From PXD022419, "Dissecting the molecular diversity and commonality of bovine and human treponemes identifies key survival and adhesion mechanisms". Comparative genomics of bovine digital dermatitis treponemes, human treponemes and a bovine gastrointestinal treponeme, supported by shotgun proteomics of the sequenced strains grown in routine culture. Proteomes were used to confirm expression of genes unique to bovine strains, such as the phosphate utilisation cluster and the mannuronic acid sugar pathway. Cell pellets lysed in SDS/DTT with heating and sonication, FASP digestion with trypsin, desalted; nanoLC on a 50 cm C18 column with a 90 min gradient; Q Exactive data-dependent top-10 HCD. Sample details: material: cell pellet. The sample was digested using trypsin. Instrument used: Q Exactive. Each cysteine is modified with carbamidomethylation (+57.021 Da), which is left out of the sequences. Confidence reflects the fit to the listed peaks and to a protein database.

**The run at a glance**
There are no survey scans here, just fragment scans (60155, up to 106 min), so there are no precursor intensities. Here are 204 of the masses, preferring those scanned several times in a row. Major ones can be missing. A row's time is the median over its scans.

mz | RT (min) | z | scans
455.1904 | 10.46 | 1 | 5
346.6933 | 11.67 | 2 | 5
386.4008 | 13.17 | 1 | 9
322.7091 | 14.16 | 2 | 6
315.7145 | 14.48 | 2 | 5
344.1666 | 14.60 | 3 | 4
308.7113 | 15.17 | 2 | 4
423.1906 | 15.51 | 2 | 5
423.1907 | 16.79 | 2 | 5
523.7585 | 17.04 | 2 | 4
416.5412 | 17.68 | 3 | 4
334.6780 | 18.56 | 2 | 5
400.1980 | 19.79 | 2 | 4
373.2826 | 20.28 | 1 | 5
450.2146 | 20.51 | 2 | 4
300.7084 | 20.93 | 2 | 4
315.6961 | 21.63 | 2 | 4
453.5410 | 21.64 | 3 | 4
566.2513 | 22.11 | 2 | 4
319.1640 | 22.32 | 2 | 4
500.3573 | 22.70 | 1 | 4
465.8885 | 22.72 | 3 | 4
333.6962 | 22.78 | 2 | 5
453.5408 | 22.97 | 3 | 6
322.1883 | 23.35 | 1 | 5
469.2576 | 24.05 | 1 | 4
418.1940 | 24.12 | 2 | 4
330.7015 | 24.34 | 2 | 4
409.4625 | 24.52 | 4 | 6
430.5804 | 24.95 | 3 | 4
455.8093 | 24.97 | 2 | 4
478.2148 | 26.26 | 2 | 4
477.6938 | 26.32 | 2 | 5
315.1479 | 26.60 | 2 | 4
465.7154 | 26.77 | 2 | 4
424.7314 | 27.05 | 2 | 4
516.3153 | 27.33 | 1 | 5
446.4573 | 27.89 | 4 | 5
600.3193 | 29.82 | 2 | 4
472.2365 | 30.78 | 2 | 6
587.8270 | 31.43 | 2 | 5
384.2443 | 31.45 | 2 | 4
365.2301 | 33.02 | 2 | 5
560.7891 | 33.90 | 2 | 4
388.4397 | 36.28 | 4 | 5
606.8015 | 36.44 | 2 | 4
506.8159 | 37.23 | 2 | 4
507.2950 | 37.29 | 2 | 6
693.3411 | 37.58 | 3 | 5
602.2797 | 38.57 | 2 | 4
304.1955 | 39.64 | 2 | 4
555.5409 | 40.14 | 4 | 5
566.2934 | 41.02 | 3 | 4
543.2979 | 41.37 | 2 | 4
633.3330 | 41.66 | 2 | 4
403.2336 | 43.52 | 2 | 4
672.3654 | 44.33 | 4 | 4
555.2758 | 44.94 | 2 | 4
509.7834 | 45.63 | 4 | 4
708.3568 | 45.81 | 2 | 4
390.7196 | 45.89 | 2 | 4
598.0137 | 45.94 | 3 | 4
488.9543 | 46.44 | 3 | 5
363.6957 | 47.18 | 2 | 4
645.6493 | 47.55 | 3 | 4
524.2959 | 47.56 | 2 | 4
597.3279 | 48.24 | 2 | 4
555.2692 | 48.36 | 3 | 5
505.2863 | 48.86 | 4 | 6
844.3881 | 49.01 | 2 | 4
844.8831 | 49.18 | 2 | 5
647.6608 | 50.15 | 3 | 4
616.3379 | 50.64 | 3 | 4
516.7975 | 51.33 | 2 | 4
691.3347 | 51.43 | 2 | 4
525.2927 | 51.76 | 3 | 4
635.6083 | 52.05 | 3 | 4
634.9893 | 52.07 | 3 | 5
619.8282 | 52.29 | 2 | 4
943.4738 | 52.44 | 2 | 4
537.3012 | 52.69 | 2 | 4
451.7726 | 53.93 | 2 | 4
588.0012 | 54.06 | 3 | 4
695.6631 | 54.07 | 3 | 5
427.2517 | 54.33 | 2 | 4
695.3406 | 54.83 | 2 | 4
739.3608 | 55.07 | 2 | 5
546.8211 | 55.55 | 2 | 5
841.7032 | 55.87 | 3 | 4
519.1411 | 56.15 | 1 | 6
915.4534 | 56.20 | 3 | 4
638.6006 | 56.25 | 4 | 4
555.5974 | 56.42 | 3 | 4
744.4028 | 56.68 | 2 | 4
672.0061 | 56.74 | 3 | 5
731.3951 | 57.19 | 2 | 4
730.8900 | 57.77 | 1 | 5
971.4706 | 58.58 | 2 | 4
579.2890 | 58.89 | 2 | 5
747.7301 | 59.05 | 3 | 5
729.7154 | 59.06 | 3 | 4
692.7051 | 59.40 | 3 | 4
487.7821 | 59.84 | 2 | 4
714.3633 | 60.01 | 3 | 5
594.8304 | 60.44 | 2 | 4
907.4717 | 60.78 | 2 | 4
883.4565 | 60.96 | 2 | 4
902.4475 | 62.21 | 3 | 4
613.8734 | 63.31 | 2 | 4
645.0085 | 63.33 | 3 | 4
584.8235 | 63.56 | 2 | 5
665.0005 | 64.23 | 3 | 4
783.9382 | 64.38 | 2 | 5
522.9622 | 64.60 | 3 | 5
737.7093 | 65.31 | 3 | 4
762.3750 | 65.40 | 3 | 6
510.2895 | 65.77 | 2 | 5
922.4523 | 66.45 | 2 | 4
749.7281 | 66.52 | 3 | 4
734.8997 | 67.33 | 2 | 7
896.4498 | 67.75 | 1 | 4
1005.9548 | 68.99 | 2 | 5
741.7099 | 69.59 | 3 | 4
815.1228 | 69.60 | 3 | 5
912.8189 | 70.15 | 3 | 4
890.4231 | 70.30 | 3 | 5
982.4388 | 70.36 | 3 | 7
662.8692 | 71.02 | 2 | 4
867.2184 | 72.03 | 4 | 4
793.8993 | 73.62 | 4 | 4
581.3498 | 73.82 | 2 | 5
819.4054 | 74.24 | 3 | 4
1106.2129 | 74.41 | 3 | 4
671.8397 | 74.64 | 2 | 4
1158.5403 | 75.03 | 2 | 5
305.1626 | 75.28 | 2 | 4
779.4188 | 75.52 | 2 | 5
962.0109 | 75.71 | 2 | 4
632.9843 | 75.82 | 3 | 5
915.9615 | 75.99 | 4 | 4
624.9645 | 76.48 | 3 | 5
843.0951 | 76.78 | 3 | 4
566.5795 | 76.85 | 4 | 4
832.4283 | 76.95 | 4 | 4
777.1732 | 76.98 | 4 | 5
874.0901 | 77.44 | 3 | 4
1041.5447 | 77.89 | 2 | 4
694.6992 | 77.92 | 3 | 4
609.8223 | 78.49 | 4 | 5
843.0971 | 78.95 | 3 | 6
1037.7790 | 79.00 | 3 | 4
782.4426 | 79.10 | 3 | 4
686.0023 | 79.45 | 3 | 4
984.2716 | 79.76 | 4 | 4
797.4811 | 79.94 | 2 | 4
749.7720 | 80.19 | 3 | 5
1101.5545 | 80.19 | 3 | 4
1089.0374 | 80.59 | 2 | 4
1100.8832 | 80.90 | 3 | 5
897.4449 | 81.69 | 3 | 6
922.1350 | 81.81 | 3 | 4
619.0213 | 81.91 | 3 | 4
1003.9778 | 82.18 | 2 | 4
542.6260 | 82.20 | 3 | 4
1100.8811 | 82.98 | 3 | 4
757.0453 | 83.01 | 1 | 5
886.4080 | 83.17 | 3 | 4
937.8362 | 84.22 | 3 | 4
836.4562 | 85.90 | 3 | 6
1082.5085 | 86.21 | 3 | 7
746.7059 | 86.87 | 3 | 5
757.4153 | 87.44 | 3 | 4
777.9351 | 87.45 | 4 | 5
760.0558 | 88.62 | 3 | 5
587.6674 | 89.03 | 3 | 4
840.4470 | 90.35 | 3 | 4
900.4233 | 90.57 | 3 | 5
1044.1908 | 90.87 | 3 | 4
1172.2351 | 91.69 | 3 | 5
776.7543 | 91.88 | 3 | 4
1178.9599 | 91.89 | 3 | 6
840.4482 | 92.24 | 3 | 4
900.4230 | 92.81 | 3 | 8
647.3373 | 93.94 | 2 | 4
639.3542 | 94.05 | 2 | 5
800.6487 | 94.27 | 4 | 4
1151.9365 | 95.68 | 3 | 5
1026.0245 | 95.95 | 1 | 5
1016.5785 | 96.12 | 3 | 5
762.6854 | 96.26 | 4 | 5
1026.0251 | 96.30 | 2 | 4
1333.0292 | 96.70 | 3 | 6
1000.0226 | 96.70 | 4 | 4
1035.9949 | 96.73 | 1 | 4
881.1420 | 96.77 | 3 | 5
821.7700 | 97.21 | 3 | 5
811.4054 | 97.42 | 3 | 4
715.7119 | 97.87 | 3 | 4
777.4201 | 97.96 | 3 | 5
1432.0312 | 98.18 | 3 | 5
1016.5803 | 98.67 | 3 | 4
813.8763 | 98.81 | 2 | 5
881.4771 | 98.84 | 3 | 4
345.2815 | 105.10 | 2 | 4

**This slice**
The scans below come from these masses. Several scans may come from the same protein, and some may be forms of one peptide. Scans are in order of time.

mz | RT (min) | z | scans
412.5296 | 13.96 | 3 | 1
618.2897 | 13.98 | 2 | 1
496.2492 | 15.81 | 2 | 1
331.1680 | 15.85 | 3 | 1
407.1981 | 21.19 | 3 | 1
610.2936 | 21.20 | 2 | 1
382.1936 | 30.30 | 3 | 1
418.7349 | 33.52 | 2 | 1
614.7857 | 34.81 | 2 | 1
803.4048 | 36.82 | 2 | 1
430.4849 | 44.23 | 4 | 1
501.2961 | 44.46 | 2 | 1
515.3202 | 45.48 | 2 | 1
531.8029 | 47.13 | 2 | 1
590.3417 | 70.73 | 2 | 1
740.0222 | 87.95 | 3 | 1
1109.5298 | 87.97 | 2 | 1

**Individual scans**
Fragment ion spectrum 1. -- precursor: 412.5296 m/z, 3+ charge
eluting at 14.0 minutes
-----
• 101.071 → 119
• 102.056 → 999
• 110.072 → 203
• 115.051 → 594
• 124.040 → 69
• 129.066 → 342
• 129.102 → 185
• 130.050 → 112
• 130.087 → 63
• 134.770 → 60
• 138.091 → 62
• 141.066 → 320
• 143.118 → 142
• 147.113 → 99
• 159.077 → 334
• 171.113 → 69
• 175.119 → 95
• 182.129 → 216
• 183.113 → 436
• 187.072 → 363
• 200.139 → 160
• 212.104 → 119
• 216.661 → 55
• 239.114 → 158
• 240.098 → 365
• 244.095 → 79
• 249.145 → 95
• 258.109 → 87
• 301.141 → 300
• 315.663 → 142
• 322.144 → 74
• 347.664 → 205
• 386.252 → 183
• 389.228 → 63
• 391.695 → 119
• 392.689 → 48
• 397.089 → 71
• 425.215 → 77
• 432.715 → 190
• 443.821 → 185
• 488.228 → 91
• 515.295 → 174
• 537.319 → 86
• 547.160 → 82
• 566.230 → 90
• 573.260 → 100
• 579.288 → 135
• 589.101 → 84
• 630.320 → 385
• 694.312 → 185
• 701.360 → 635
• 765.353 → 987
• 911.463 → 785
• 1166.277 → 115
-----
Candidate sequences:
1. GGEQVADEM(+15.99)RK | 99%
Protein: Methyl-accepting chemotaxis protein (FUT82_01155, A0AAE6IRK4, Treponema phagedenis)
Peaks accounted for: 101.071 = Imm-Q; 102.056 = Imm-E; 115.051 = b2; 129.102 = y1-H2O; 130.087 = y1-NH3; 147.113 = y1; 244.095 = b3; 315.663 = y5-CH4SO(2+); 347.664 = y5(2+); 386.252 = y3-CH4SO; 432.715 = y7(2+); 488.228 = y8-NH3(2+); 515.295 = y4-CH4SO; 579.288 = y4; 630.320 = y5-CH4SO; 694.312 = y5; 701.360 = y6-CH4SO; 765.353 = y6

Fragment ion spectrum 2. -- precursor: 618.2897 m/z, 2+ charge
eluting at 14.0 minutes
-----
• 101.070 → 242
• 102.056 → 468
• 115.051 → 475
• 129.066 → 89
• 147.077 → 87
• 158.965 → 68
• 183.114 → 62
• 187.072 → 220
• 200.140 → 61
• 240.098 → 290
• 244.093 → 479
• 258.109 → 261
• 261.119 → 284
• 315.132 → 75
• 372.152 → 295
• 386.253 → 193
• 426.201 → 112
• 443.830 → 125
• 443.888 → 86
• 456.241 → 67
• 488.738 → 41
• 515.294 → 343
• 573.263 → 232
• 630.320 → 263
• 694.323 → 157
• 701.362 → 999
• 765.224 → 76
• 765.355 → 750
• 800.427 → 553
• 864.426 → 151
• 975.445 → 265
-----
The same neutral mass as scan 1, in a different charge state and at about the same time. The peaks in common include scan 1's b2, b3, y5 and y6.
Candidate sequences:
1. GGEQVADEM(+15.99)RK | 99%
Protein: Methyl-accepting chemotaxis protein (FUT82_01155, A0AAE6IRK4, Treponema phagedenis)
Peaks accounted for: 101.070 = Imm-Q; 102.056 = Imm-E; 115.051 = b2; 244.093 = b3; 315.132 = int GEQ; 372.152 = b4; 386.253 = y3-CH4SO; 515.294 = y4-CH4SO; 630.320 = y5-CH4SO; 694.323 = y5; 701.362 = y6-CH4SO; 765.355 = y6; 800.427 = y7-CH4SO; 864.426 = y7

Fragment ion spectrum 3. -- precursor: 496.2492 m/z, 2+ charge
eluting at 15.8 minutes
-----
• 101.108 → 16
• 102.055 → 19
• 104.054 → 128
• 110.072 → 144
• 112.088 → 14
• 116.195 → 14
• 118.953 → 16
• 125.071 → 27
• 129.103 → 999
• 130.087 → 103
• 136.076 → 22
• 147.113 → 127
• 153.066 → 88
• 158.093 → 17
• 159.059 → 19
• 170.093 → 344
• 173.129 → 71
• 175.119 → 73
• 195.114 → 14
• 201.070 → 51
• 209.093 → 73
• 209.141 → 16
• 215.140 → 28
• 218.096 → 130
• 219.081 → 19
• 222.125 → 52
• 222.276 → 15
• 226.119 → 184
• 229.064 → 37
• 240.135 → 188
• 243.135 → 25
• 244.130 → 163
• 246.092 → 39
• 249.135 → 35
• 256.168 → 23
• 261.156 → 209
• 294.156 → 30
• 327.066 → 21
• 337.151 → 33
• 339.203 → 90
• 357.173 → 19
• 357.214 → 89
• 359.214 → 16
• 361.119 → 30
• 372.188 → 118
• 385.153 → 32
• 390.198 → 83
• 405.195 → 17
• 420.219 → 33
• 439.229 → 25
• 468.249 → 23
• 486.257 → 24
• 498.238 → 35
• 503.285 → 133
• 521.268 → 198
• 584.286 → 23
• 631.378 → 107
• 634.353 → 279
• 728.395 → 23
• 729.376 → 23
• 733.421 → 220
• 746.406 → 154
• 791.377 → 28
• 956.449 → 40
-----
Candidate sequences:
1. NMDKIENK | 99%
Protein: SpoIIE family protein phosphatase (FUT82_11445, A0A0B7GXX5, Treponema phagedenis)
Peaks accounted for: 101.108 = Imm-K; 102.055 = Imm-E; 104.054 = Imm-M; 129.103 = y1-H2O; 130.087 = y1-NH3; 147.113 = y1; 218.096 = a2; 229.064 = b2-NH3; 244.130 = y2-NH3; 246.092 = b2; 261.156 = y2; 357.173 = b6-H2O(2+); 357.214 = int DKI; 361.119 = b3; 372.188 = y3-H2O; 390.198 = y3; 439.229 = y7(2+); 486.257 = y4-NH3; 503.285 = y4; 584.286 = b5-H2O; 631.378 = y5; 728.395 = y6-H2O; 729.376 = y6-NH3; 746.406 = y6

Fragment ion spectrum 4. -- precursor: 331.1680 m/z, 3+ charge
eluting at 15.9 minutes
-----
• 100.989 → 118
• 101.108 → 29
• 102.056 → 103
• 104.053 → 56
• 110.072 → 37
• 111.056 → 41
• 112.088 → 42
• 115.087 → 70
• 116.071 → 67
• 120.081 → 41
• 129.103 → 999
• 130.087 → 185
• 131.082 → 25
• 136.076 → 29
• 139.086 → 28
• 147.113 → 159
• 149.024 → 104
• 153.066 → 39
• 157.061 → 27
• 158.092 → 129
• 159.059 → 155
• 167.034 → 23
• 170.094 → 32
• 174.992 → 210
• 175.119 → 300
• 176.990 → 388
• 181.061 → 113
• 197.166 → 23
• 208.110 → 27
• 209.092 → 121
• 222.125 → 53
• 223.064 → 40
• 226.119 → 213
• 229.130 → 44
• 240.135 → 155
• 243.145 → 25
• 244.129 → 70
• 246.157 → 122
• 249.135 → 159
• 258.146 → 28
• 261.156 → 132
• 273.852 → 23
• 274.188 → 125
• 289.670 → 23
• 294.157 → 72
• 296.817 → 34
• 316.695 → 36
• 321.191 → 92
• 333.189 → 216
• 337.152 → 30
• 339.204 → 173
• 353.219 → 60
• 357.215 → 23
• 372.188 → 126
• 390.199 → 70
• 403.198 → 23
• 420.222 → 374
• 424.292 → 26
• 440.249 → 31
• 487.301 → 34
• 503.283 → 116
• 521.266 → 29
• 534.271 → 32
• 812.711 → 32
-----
Same neutral mass as scan 3, at another charge and at about the same time. Recurring here: scan 3's y1, y2, y3 and y4.
Candidate sequences:
1. NMDKIENK | 90%
Protein: SpoIIE family protein phosphatase (FUT82_11445, A0A0B7GXX5, Treponema phagedenis)
Peaks accounted for: 101.108 = Imm-K; 102.056 = Imm-E; 104.053 = Imm-M; 129.103 = y1-H2O; 130.087 = y1-NH3; 131.082 = y2(2+); 147.113 = y1; 243.145 = y2-H2O; 244.129 = y2-NH3; 261.156 = y2; 372.188 = y3-H2O; 390.199 = y3; 503.283 = y4

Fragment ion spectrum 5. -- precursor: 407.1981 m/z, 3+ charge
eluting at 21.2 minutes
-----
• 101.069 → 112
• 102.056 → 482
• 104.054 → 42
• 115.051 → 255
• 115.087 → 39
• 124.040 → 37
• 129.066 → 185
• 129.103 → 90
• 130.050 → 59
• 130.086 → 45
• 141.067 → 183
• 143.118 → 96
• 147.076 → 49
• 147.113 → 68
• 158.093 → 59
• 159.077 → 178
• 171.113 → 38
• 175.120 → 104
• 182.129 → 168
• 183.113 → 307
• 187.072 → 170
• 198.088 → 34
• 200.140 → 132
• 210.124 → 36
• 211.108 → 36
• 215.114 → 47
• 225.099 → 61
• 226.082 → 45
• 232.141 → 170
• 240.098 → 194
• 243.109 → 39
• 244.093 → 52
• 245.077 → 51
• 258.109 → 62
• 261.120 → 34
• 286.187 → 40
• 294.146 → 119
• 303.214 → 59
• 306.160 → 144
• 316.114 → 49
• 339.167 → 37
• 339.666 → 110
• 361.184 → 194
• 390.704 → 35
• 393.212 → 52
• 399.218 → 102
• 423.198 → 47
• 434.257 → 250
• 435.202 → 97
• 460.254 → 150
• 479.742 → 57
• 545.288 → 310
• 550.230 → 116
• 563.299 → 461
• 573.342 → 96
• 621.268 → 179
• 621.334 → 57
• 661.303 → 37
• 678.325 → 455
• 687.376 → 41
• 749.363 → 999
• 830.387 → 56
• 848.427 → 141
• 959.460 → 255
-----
Against scan 2, this peptide measures about 15.99 Da lighter. Shared peaks include that scan's b2 and b3. Moved by the same mass: scan 2's y5 to 678.325, y6 to 749.363, y7 to 848.427.
Candidate sequences:
1. GGEQVADEMRK | 99%
Protein: Methyl-accepting chemotaxis protein (FUT82_01155, A0AAE6IRK4, Treponema phagedenis)
Peaks accounted for: 102.056 = Imm-E; 104.054 = Imm-M; 115.051 = b2; 129.103 = y1-H2O; 130.086 = y1-NH3; 143.118 = int VA-CO; 147.113 = y1; 159.077 = int GE-CO; 171.113 = int VA; 187.072 = int GE; 226.082 = b3-H2O; 240.098 = int EQ-H2O; 244.093 = b3; 245.077 = int DE; 258.109 = int EQ; 286.187 = y2-NH3; 303.214 = y2; 316.114 = int ADE; 339.666 = y5(2+); 434.257 = y3; 479.742 = y8-H2O(2+); 545.288 = y4-H2O; 563.299 = y4; 661.303 = y5-NH3; 678.325 = y5; 749.363 = y6; 848.427 = y7; 959.460 = y8-NH3

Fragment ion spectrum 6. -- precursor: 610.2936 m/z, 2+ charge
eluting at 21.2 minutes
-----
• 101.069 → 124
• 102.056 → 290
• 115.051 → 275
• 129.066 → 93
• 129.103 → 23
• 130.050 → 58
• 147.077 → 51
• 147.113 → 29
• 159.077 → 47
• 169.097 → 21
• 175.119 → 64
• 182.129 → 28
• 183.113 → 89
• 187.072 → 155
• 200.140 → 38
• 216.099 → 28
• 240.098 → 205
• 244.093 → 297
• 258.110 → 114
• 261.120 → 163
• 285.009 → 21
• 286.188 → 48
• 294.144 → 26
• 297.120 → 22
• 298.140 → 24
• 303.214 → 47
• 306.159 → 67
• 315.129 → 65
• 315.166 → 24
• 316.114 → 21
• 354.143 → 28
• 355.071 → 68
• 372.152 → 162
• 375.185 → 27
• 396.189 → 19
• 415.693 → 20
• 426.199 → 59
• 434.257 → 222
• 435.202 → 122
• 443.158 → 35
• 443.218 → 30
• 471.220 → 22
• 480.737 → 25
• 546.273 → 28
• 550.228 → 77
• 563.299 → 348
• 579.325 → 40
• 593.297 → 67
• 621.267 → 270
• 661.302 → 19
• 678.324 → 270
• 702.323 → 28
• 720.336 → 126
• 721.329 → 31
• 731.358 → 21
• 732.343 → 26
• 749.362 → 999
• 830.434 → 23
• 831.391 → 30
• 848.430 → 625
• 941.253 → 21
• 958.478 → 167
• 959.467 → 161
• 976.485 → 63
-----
The same neutral mass as scan 5, at another charge and at about the same time. Shared peaks include that scan's b3, y1, y2, y3, y4, y5, y6 and y7.
Candidate sequences:
1. GGEQVADEMRK | 99%
Protein: Methyl-accepting chemotaxis protein (FUT82_01155, A0AAE6IRK4, Treponema phagedenis)
Peaks accounted for: 102.056 = Imm-E; 115.051 = b2; 129.103 = y1-H2O; 147.113 = y1; 159.077 = int GE-CO; 187.072 = int GE; 216.099 = a3; 240.098 = int EQ-H2O; 244.093 = b3; 258.110 = int EQ; 286.188 = y2-NH3; 297.120 = int GEQ-H2O; 303.214 = y2; 315.129 = int GEQ; 316.114 = int ADE; 354.143 = b4-H2O; 372.152 = b4; 375.185 = y6(2+); 434.257 = y3; 471.220 = b5; 546.273 = y4-NH3; 563.299 = y4; 661.302 = y5-NH3; 678.324 = y5; 731.358 = y6-H2O; 749.362 = y6; 848.430 = y7; 958.478 = y8-H2O; 959.467 = y8-NH3; 976.485 = y8

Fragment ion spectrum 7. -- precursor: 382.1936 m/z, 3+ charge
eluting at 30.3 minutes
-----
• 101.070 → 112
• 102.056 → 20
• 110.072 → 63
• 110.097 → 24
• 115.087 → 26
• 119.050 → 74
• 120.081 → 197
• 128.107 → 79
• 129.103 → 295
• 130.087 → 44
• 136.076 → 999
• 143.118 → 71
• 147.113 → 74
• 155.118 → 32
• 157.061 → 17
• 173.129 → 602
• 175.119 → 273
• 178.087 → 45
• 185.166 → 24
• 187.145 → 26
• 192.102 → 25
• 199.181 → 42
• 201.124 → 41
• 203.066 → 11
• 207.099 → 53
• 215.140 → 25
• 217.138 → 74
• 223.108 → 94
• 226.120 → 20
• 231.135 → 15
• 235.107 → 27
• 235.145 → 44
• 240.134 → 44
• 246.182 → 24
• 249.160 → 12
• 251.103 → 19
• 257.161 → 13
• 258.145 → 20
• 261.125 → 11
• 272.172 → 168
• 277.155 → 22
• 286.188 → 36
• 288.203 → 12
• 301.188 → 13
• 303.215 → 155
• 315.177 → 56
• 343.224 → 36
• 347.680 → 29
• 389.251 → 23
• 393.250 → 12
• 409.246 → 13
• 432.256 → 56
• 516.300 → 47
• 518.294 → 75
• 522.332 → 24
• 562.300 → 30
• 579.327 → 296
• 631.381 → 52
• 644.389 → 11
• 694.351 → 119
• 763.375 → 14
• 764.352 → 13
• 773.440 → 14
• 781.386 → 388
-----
Candidate sequences:
1. TVYSDFEKR | 99%
Protein: SpoIIE family protein phosphatase (FUT82_11445, A0A0B7GXX5, Treponema phagedenis)
Peaks accounted for: 102.056 = Imm-E; 120.081 = Imm-F; 136.076 = Imm-Y; 173.129 = a2; 175.119 = y1; 201.124 = b2; 203.066 = int SD; 223.108 = int YS-CO; 240.134 = int EK-H2O; 251.103 = int YS; 258.145 = int EK; 286.188 = y2-NH3; 303.215 = y2; 347.680 = y5(2+); 432.256 = y3; 562.300 = y4-NH3; 579.327 = y4; 694.351 = y5; 763.375 = y6-H2O; 764.352 = y6-NH3; 781.386 = y6

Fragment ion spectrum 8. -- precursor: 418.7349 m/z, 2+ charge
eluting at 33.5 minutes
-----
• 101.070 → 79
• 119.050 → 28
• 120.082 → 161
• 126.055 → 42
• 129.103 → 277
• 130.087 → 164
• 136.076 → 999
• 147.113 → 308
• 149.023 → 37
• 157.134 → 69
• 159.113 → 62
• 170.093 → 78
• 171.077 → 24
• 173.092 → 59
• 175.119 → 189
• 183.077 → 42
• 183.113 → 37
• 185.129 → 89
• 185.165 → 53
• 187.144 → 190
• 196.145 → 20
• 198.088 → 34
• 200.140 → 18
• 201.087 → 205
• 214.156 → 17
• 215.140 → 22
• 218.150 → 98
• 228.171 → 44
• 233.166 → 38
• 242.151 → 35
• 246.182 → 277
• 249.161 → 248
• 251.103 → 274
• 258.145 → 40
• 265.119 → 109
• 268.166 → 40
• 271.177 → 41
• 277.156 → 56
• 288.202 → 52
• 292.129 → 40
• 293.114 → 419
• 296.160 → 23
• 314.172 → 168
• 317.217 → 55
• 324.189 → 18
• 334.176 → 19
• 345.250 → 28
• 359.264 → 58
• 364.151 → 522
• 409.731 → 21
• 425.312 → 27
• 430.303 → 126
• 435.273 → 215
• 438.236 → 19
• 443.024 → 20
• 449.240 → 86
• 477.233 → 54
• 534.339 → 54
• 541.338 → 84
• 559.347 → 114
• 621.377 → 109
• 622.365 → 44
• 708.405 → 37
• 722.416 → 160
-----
Candidate sequences:
1. QSSVFLR | 90%
Protein: SpoIIE family protein phosphatase (FUT82_11445, A0A0B7GXX5, Treponema phagedenis)
Peaks accounted for: 101.070 = a1; 120.082 = Imm-F; 175.119 = y1; 198.088 = b2-H2O; 271.177 = y2-NH3; 288.202 = y2; 409.731 = p-H2O(2+); 435.273 = y3; 534.339 = y4; 621.377 = y5; 708.405 = y6
Likely also present: IYEAIVK, 2+, precursor 418.25. Ions: 147.113 = y1; 246.182 = y2; 277.156 = b2; 359.264 = y3; 430.303 = y4; 477.233 = b4; 559.347 = y5

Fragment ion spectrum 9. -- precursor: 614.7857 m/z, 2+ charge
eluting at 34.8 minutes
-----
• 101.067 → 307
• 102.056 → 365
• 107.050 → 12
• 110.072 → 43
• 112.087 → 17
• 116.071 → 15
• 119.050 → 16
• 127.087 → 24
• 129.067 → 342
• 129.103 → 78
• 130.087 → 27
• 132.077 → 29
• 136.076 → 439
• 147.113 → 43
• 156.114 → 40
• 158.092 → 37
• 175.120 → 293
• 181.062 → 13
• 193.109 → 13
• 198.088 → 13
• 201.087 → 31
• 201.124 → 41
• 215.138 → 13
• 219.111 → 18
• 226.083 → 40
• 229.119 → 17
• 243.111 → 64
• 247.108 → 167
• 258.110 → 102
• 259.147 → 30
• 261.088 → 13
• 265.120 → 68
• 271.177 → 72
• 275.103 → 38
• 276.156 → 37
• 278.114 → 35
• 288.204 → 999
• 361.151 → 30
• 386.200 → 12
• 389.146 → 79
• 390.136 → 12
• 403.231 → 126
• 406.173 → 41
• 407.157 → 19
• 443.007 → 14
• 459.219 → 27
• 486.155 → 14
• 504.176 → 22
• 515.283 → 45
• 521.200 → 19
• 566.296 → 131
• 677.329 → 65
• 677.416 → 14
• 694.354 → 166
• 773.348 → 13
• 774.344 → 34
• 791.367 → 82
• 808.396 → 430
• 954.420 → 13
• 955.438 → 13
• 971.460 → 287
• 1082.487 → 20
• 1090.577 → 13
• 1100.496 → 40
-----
Candidate sequences:
1. GAEYNQYDIR | 99%
Protein: SpoIIE family protein phosphatase (FUT82_11445, A0A0B7GXX5, Treponema phagedenis)
Peaks accounted for: 102.056 = Imm-E; 112.087 = Imm-R-NH3; 129.067 = b2; 136.076 = Imm-Y; 158.092 = y1-NH3; 175.120 = y1; 201.087 = int AE; 201.124 = int DI-CO; 229.119 = int DI; 243.111 = int NQ; 258.110 = b3; 271.177 = y2-NH3; 278.114 = int YN; 288.204 = y2; 389.146 = int EYN-H2O; 403.231 = y3; 406.173 = int YNQ; 407.157 = int EYN; 521.200 = int NQYD; 566.296 = y4; 677.329 = y5-NH3; 694.354 = y5; 791.367 = y6-NH3; 808.396 = y6; 971.460 = y7; 1082.487 = y8-H2O; 1100.496 = y8

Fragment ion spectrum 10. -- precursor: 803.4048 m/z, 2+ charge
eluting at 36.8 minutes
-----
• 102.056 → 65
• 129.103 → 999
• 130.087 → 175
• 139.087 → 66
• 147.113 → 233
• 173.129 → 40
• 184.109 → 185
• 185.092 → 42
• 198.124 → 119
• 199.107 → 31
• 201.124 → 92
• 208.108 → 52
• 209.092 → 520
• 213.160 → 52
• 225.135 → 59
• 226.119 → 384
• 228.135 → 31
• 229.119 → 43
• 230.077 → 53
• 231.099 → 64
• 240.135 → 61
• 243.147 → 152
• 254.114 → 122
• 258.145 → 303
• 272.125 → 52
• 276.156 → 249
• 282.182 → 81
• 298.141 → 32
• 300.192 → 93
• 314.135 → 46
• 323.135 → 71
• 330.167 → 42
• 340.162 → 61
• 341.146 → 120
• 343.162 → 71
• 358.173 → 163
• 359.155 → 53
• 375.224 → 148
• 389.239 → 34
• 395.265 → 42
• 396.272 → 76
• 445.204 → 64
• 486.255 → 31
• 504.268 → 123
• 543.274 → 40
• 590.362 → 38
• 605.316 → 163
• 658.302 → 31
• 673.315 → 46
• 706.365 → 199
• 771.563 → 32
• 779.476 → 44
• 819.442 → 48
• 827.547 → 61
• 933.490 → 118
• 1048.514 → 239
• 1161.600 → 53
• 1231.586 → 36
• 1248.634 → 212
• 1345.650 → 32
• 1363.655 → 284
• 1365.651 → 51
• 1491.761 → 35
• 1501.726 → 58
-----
Candidate sequences:
1. NKDSIDNLTTEVEK | 99%
Protein: Methyl-accepting chemotaxis protein (FUT82_01155, A0AAE6IRK4, Treponema phagedenis)
Peaks accounted for: 102.056 = Imm-E; 129.103 = y1-H2O; 130.087 = y1-NH3; 147.113 = y1; 173.129 = int SI-CO; 201.124 = int SI; 225.135 = b2-H2O; 226.119 = b2-NH3; 228.135 = int NL; 229.119 = int ID; 230.077 = int DN; 231.099 = int TE; 243.147 = b2; 258.145 = y2-H2O; 276.156 = y2; 330.167 = int TEV; 340.162 = b3-H2O; 341.146 = b3-NH3; 343.162 = int IDN; 358.173 = b3; 375.224 = y3; 445.204 = b4; 486.255 = y4-H2O; 504.268 = y4; 605.316 = y5; 673.315 = b6; 706.365 = y6; 819.442 = y7; 933.490 = y8; 1048.514 = y9; 1161.600 = y10; 1231.586 = b11; 1248.634 = y11; 1345.650 = y12-H2O; 1363.655 = y12; 1491.761 = y13

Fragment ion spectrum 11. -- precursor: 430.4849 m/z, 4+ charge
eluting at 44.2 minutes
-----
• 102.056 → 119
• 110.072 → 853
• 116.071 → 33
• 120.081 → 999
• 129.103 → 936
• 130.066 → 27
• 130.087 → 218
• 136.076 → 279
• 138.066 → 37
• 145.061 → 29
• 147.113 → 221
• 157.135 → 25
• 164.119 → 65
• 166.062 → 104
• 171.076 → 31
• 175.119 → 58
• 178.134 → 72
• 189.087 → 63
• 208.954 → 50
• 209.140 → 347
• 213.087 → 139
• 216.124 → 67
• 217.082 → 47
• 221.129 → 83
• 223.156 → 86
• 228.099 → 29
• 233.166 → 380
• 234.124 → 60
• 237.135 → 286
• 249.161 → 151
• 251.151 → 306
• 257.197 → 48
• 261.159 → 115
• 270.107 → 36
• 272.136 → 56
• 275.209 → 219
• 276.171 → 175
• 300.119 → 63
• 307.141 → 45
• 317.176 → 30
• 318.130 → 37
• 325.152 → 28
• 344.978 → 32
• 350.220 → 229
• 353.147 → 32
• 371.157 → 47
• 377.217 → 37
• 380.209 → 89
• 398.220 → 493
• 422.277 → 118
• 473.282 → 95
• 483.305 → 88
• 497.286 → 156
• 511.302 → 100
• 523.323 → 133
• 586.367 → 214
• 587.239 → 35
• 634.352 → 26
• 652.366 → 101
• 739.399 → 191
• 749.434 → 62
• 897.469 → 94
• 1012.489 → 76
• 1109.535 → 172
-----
Candidate sequences: not identified

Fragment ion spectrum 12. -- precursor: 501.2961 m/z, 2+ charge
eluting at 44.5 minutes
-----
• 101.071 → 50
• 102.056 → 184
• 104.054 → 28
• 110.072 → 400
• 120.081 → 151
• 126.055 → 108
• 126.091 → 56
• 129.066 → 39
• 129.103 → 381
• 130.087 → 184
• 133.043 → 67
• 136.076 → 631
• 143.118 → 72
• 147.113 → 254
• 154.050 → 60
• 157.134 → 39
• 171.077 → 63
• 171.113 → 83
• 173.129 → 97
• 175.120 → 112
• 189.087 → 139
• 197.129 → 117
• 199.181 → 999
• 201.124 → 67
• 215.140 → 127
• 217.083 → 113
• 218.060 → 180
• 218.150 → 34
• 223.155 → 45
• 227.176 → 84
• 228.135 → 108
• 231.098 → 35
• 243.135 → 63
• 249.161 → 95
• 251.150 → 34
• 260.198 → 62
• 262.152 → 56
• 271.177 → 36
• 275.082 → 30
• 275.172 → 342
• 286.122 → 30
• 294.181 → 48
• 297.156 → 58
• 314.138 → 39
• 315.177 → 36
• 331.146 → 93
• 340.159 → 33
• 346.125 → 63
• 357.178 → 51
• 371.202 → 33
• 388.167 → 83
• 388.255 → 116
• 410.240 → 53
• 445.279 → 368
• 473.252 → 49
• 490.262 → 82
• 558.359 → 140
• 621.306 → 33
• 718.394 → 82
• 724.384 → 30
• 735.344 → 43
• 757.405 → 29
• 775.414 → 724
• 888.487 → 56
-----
Candidate sequences:
1. LIGCIGLGAK | 99%
Protein: SpoIIE family protein phosphatase (FUT82_11445, A0A0B7GXX5, Treponema phagedenis)
Peaks accounted for: 101.071 = int GA-CO; 129.066 = int GA; 129.103 = y1-H2O; 130.087 = y1-NH3; 133.043 = Imm-C(cam); 143.118 = int IG-CO; 147.113 = y1; 171.113 = int IG; 199.181 = a2; 201.124 = y2-NH3; 218.060 = int GC; 218.150 = y2; 227.176 = b2; 228.135 = int GLG; 275.172 = y3; 331.146 = int IGC; 388.167 = int GCIG; 388.255 = y4; 445.279 = y5; 558.359 = y6; 718.394 = y7; 775.414 = y8

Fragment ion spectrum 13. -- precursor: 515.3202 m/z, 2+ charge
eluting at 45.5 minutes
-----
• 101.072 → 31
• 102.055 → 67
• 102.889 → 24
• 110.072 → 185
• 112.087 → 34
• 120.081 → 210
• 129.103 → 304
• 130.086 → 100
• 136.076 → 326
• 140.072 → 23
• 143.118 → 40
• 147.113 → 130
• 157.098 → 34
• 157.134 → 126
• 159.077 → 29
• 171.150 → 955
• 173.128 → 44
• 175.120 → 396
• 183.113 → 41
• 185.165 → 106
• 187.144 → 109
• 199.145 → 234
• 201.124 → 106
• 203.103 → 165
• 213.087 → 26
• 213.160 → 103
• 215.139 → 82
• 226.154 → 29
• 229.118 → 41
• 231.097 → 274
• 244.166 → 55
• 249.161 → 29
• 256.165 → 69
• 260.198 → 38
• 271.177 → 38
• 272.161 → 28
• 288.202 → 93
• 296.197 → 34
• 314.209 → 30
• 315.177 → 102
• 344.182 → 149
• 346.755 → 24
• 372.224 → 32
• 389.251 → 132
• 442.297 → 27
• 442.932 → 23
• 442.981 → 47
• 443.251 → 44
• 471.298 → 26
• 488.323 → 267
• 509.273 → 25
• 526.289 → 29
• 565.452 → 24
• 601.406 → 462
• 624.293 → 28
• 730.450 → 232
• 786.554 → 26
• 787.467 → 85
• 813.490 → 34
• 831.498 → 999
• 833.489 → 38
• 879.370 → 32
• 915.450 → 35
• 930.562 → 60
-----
Candidate sequences:
1. VVTELVTIR | 99%
Protein: Flagellar motor switch protein FliG (FUT82_13045, A0A0B7GRG0, Treponema phagedenis)
Peaks accounted for: 102.055 = Imm-E; 112.087 = Imm-R-NH3; 171.150 = a2; 173.128 = int VT-CO; 175.120 = y1; 183.113 = int VT-H2O; 185.165 = int LV-CO; 187.144 = int TI-CO; 199.145 = b2; 201.124 = int VT; 203.103 = int TE-CO; 213.087 = int TE-H2O; 213.160 = int LV; 215.139 = int TI; 231.097 = int TE; 271.177 = y2-NH3; 288.202 = y2; 296.197 = int LVT-H2O; 314.209 = int LVT; 344.182 = int TEL; 372.224 = y3-NH3; 389.251 = y3; 443.251 = int VTEL; 471.298 = y4-NH3; 488.323 = y4; 601.406 = y5; 730.450 = y6; 813.490 = y7-H2O; 831.498 = y7; 930.562 = y8

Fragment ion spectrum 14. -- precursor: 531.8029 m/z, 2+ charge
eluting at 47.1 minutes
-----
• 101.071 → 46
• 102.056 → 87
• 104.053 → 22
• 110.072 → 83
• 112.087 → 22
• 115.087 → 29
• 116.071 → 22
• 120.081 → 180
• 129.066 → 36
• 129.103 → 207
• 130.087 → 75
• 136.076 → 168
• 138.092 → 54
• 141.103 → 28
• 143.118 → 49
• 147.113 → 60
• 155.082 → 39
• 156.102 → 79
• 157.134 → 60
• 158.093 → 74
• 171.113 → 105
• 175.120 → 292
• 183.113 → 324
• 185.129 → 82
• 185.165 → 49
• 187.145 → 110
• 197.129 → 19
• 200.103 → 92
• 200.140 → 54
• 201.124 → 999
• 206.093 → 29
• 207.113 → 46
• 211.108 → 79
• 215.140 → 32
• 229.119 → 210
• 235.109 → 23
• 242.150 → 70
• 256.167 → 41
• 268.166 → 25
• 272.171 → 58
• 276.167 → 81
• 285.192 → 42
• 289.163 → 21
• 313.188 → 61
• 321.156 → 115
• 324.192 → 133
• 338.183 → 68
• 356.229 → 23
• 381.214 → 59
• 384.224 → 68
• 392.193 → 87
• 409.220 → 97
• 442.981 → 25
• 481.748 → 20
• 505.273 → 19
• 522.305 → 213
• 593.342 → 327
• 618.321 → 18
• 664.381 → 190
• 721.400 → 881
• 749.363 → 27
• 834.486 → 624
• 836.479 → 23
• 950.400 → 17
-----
Candidate sequences:
1. EVLGAALAYR | 99%
Protein: ABC transporter, solute-binding protein (FUT82_00675, A0A0B7GUI3, Treponema phagedenis)
Peaks accounted for: 101.071 = int GA-CO; 102.056 = a1; 112.087 = Imm-R-NH3; 129.066 = int GA; 136.076 = Imm-Y; 143.118 = int LG-CO; 157.134 = int AL-CO; 158.093 = y1-NH3; 171.113 = int LG; 175.120 = y1; 185.129 = int AL; 200.103 = int GAA; 201.124 = a2; 207.113 = int AY-CO; 211.108 = b2-H2O; 229.119 = b2; 235.109 = int AY; 242.150 = int LGA; 256.167 = int AAL; 313.188 = int LGAA; 321.156 = y2-NH3; 324.192 = b3-H2O; 338.183 = y2; 381.214 = b4-H2O; 392.193 = y3-NH3; 409.220 = y3; 522.305 = y4; 593.342 = y5; 664.381 = y6; 721.400 = y7; 834.486 = y8

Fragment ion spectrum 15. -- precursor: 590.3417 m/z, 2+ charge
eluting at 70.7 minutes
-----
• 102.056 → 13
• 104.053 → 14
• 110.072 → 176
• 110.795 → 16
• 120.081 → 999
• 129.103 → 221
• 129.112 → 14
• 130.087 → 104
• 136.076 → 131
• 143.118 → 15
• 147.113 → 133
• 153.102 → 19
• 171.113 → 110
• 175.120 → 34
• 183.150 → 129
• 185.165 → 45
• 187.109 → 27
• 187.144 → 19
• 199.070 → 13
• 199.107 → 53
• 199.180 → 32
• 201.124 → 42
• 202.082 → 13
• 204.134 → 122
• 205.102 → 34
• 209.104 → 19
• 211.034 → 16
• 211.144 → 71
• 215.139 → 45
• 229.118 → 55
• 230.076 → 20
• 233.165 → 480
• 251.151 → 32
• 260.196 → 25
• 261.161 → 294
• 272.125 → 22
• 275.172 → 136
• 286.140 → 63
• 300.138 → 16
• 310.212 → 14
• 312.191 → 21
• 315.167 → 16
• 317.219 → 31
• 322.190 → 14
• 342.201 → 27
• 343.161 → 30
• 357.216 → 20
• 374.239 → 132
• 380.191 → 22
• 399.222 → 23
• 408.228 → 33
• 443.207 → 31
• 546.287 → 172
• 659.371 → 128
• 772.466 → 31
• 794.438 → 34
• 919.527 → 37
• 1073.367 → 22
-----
Candidate sequences:
1. FLFLIGDVAGK | 99%
Protein: SpoIIE family protein phosphatase (FUT82_11445, A0A0B7GXX5, Treponema phagedenis)
Peaks accounted for: 120.081 = Imm-F; 129.103 = y1-H2O; 130.087 = y1-NH3; 143.118 = int IG-CO; 147.113 = y1; 171.113 = int IG; 187.109 = y2-NH3; 204.134 = y2; 233.165 = a2; 261.161 = b2; 272.125 = int GDV; 275.172 = y3; 286.140 = int IGD; 343.161 = int GDVA; 357.216 = y4-NH3; 374.239 = y4; 399.222 = int LIGD; 408.228 = b3; 546.287 = y6; 659.371 = y7; 772.466 = y8; 919.527 = y9

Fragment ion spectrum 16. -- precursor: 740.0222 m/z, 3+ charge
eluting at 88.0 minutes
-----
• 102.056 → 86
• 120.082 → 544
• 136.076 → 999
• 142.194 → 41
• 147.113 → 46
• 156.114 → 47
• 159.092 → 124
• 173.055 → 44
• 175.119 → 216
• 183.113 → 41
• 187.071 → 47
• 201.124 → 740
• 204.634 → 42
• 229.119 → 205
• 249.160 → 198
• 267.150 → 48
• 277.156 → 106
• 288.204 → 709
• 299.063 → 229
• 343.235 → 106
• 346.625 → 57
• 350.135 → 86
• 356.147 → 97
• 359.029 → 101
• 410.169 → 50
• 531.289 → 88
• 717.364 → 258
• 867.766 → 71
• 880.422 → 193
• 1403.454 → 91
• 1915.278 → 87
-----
Candidate sequences:
1. DLGEYLEIYNQYWQDIR | 90%
Protein: ABC transporter, solute-binding protein (FUT82_00675, A0A0B7GUI3, Treponema phagedenis)
Peaks accounted for: 102.056 = Imm-E; 136.076 = Imm-Y; 159.092 = Imm-W; 175.119 = y1; 187.071 = int GE; 201.124 = a2; 229.119 = b2; 249.160 = int YL-CO; 277.156 = int YL; 288.204 = y2; 350.135 = int GEY; 531.289 = y4; 717.364 = y5; 880.422 = y6

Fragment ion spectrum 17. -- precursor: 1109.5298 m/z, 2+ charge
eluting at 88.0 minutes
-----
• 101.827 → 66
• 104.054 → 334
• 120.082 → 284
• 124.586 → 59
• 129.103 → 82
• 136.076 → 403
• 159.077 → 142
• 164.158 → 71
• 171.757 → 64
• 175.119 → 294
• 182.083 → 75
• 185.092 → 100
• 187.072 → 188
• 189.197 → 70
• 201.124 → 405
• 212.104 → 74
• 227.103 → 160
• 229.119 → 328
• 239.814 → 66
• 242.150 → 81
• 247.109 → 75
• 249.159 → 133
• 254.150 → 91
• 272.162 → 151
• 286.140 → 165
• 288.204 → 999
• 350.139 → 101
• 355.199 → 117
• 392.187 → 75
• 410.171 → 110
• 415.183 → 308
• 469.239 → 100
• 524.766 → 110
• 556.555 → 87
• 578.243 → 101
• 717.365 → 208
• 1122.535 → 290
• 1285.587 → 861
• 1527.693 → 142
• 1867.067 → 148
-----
Same neutral mass as scan 16, at another charge and at about the same time. The peaks in common include that scan's b2, y1, y2 and y5.
Candidate sequences:
1. DLGEYLEIYNQYWQDIR | 99%
Protein: ABC transporter, solute-binding protein (FUT82_00675, A0A0B7GUI3, Treponema phagedenis)
Peaks accounted for: 136.076 = Imm-Y; 159.077 = int GE-CO; 175.119 = y1; 187.072 = int GE; 201.124 = a2; 229.119 = b2; 286.140 = b3; 288.204 = y2; 415.183 = b4; 578.243 = b5; 717.365 = y5; 1122.535 = y8; 1285.587 = y9; 1527.693 = y11

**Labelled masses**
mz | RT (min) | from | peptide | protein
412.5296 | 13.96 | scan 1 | GGEQVADEM(+15.99)RK | Methyl-accepting chemotaxis protein (A0AAE6IRK4)
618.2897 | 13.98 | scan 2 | GGEQVADEM(+15.99)RK | Methyl-accepting chemotaxis protein (A0AAE6IRK4)
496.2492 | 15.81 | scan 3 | NMDKIENK | SpoIIE family protein phosphatase (A0A0B7GXX5)
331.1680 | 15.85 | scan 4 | NMDKIENK | SpoIIE family protein phosphatase (A0A0B7GXX5)
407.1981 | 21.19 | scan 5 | GGEQVADEMRK | Methyl-accepting chemotaxis protein (A0AAE6IRK4)
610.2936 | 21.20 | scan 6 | GGEQVADEMRK | Methyl-accepting chemotaxis protein (A0AAE6IRK4)
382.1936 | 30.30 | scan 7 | TVYSDFEKR | SpoIIE family protein phosphatase (A0A0B7GXX5)
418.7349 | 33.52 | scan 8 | QSSVFLR | SpoIIE family protein phosphatase (A0A0B7GXX5)
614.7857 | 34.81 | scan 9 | GAEYNQYDIR | SpoIIE family protein phosphatase (A0A0B7GXX5)
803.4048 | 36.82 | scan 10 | NKDSIDNLTTEVEK | Methyl-accepting chemotaxis protein (A0AAE6IRK4)
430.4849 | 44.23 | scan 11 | unassigned | -
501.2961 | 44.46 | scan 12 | LIGCIGLGAK | SpoIIE family protein phosphatase (A0A0B7GXX5)
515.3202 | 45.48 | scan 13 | VVTELVTIR | Flagellar motor switch protein FliG (A0A0B7GRG0)
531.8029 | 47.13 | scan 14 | EVLGAALAYR | ABC transporter, solute-binding protein (A0A0B7GUI3)
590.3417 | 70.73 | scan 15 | FLFLIGDVAGK | SpoIIE family protein phosphatase (A0A0B7GXX5)
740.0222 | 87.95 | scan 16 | DLGEYLEIYNQYWQDIR | ABC transporter, solute-binding protein (A0A0B7GUI3)
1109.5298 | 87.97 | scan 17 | DLGEYLEIYNQYWQDIR | ABC transporter, solute-binding protein (A0A0B7GUI3)

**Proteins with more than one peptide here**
- Scans 1, 2, 5, 6 and 10: 2 peptides of Methyl-accepting chemotaxis protein (FUT82_01155, A0AAE6IRK4, Treponema phagedenis). These scans cover residues 539-549 and 585-598 of its 601 residues.
- Scans 3, 4, 7, 8, 9, 12 and 15: 6 peptides of SpoIIE family protein phosphatase (FUT82_11445, A0A0B7GXX5, Treponema phagedenis). These scans cover residues 27-33, 348-356, 416-425, 428-437, 482-489 and 518-528 of its 710 residues.
- Scans 14, 16 and 17: 2 peptides of ABC transporter, solute-binding protein (FUT82_00675, A0A0B7GUI3, Treponema phagedenis). These scans cover residues 170-179 and 327-343 of its 346 residues.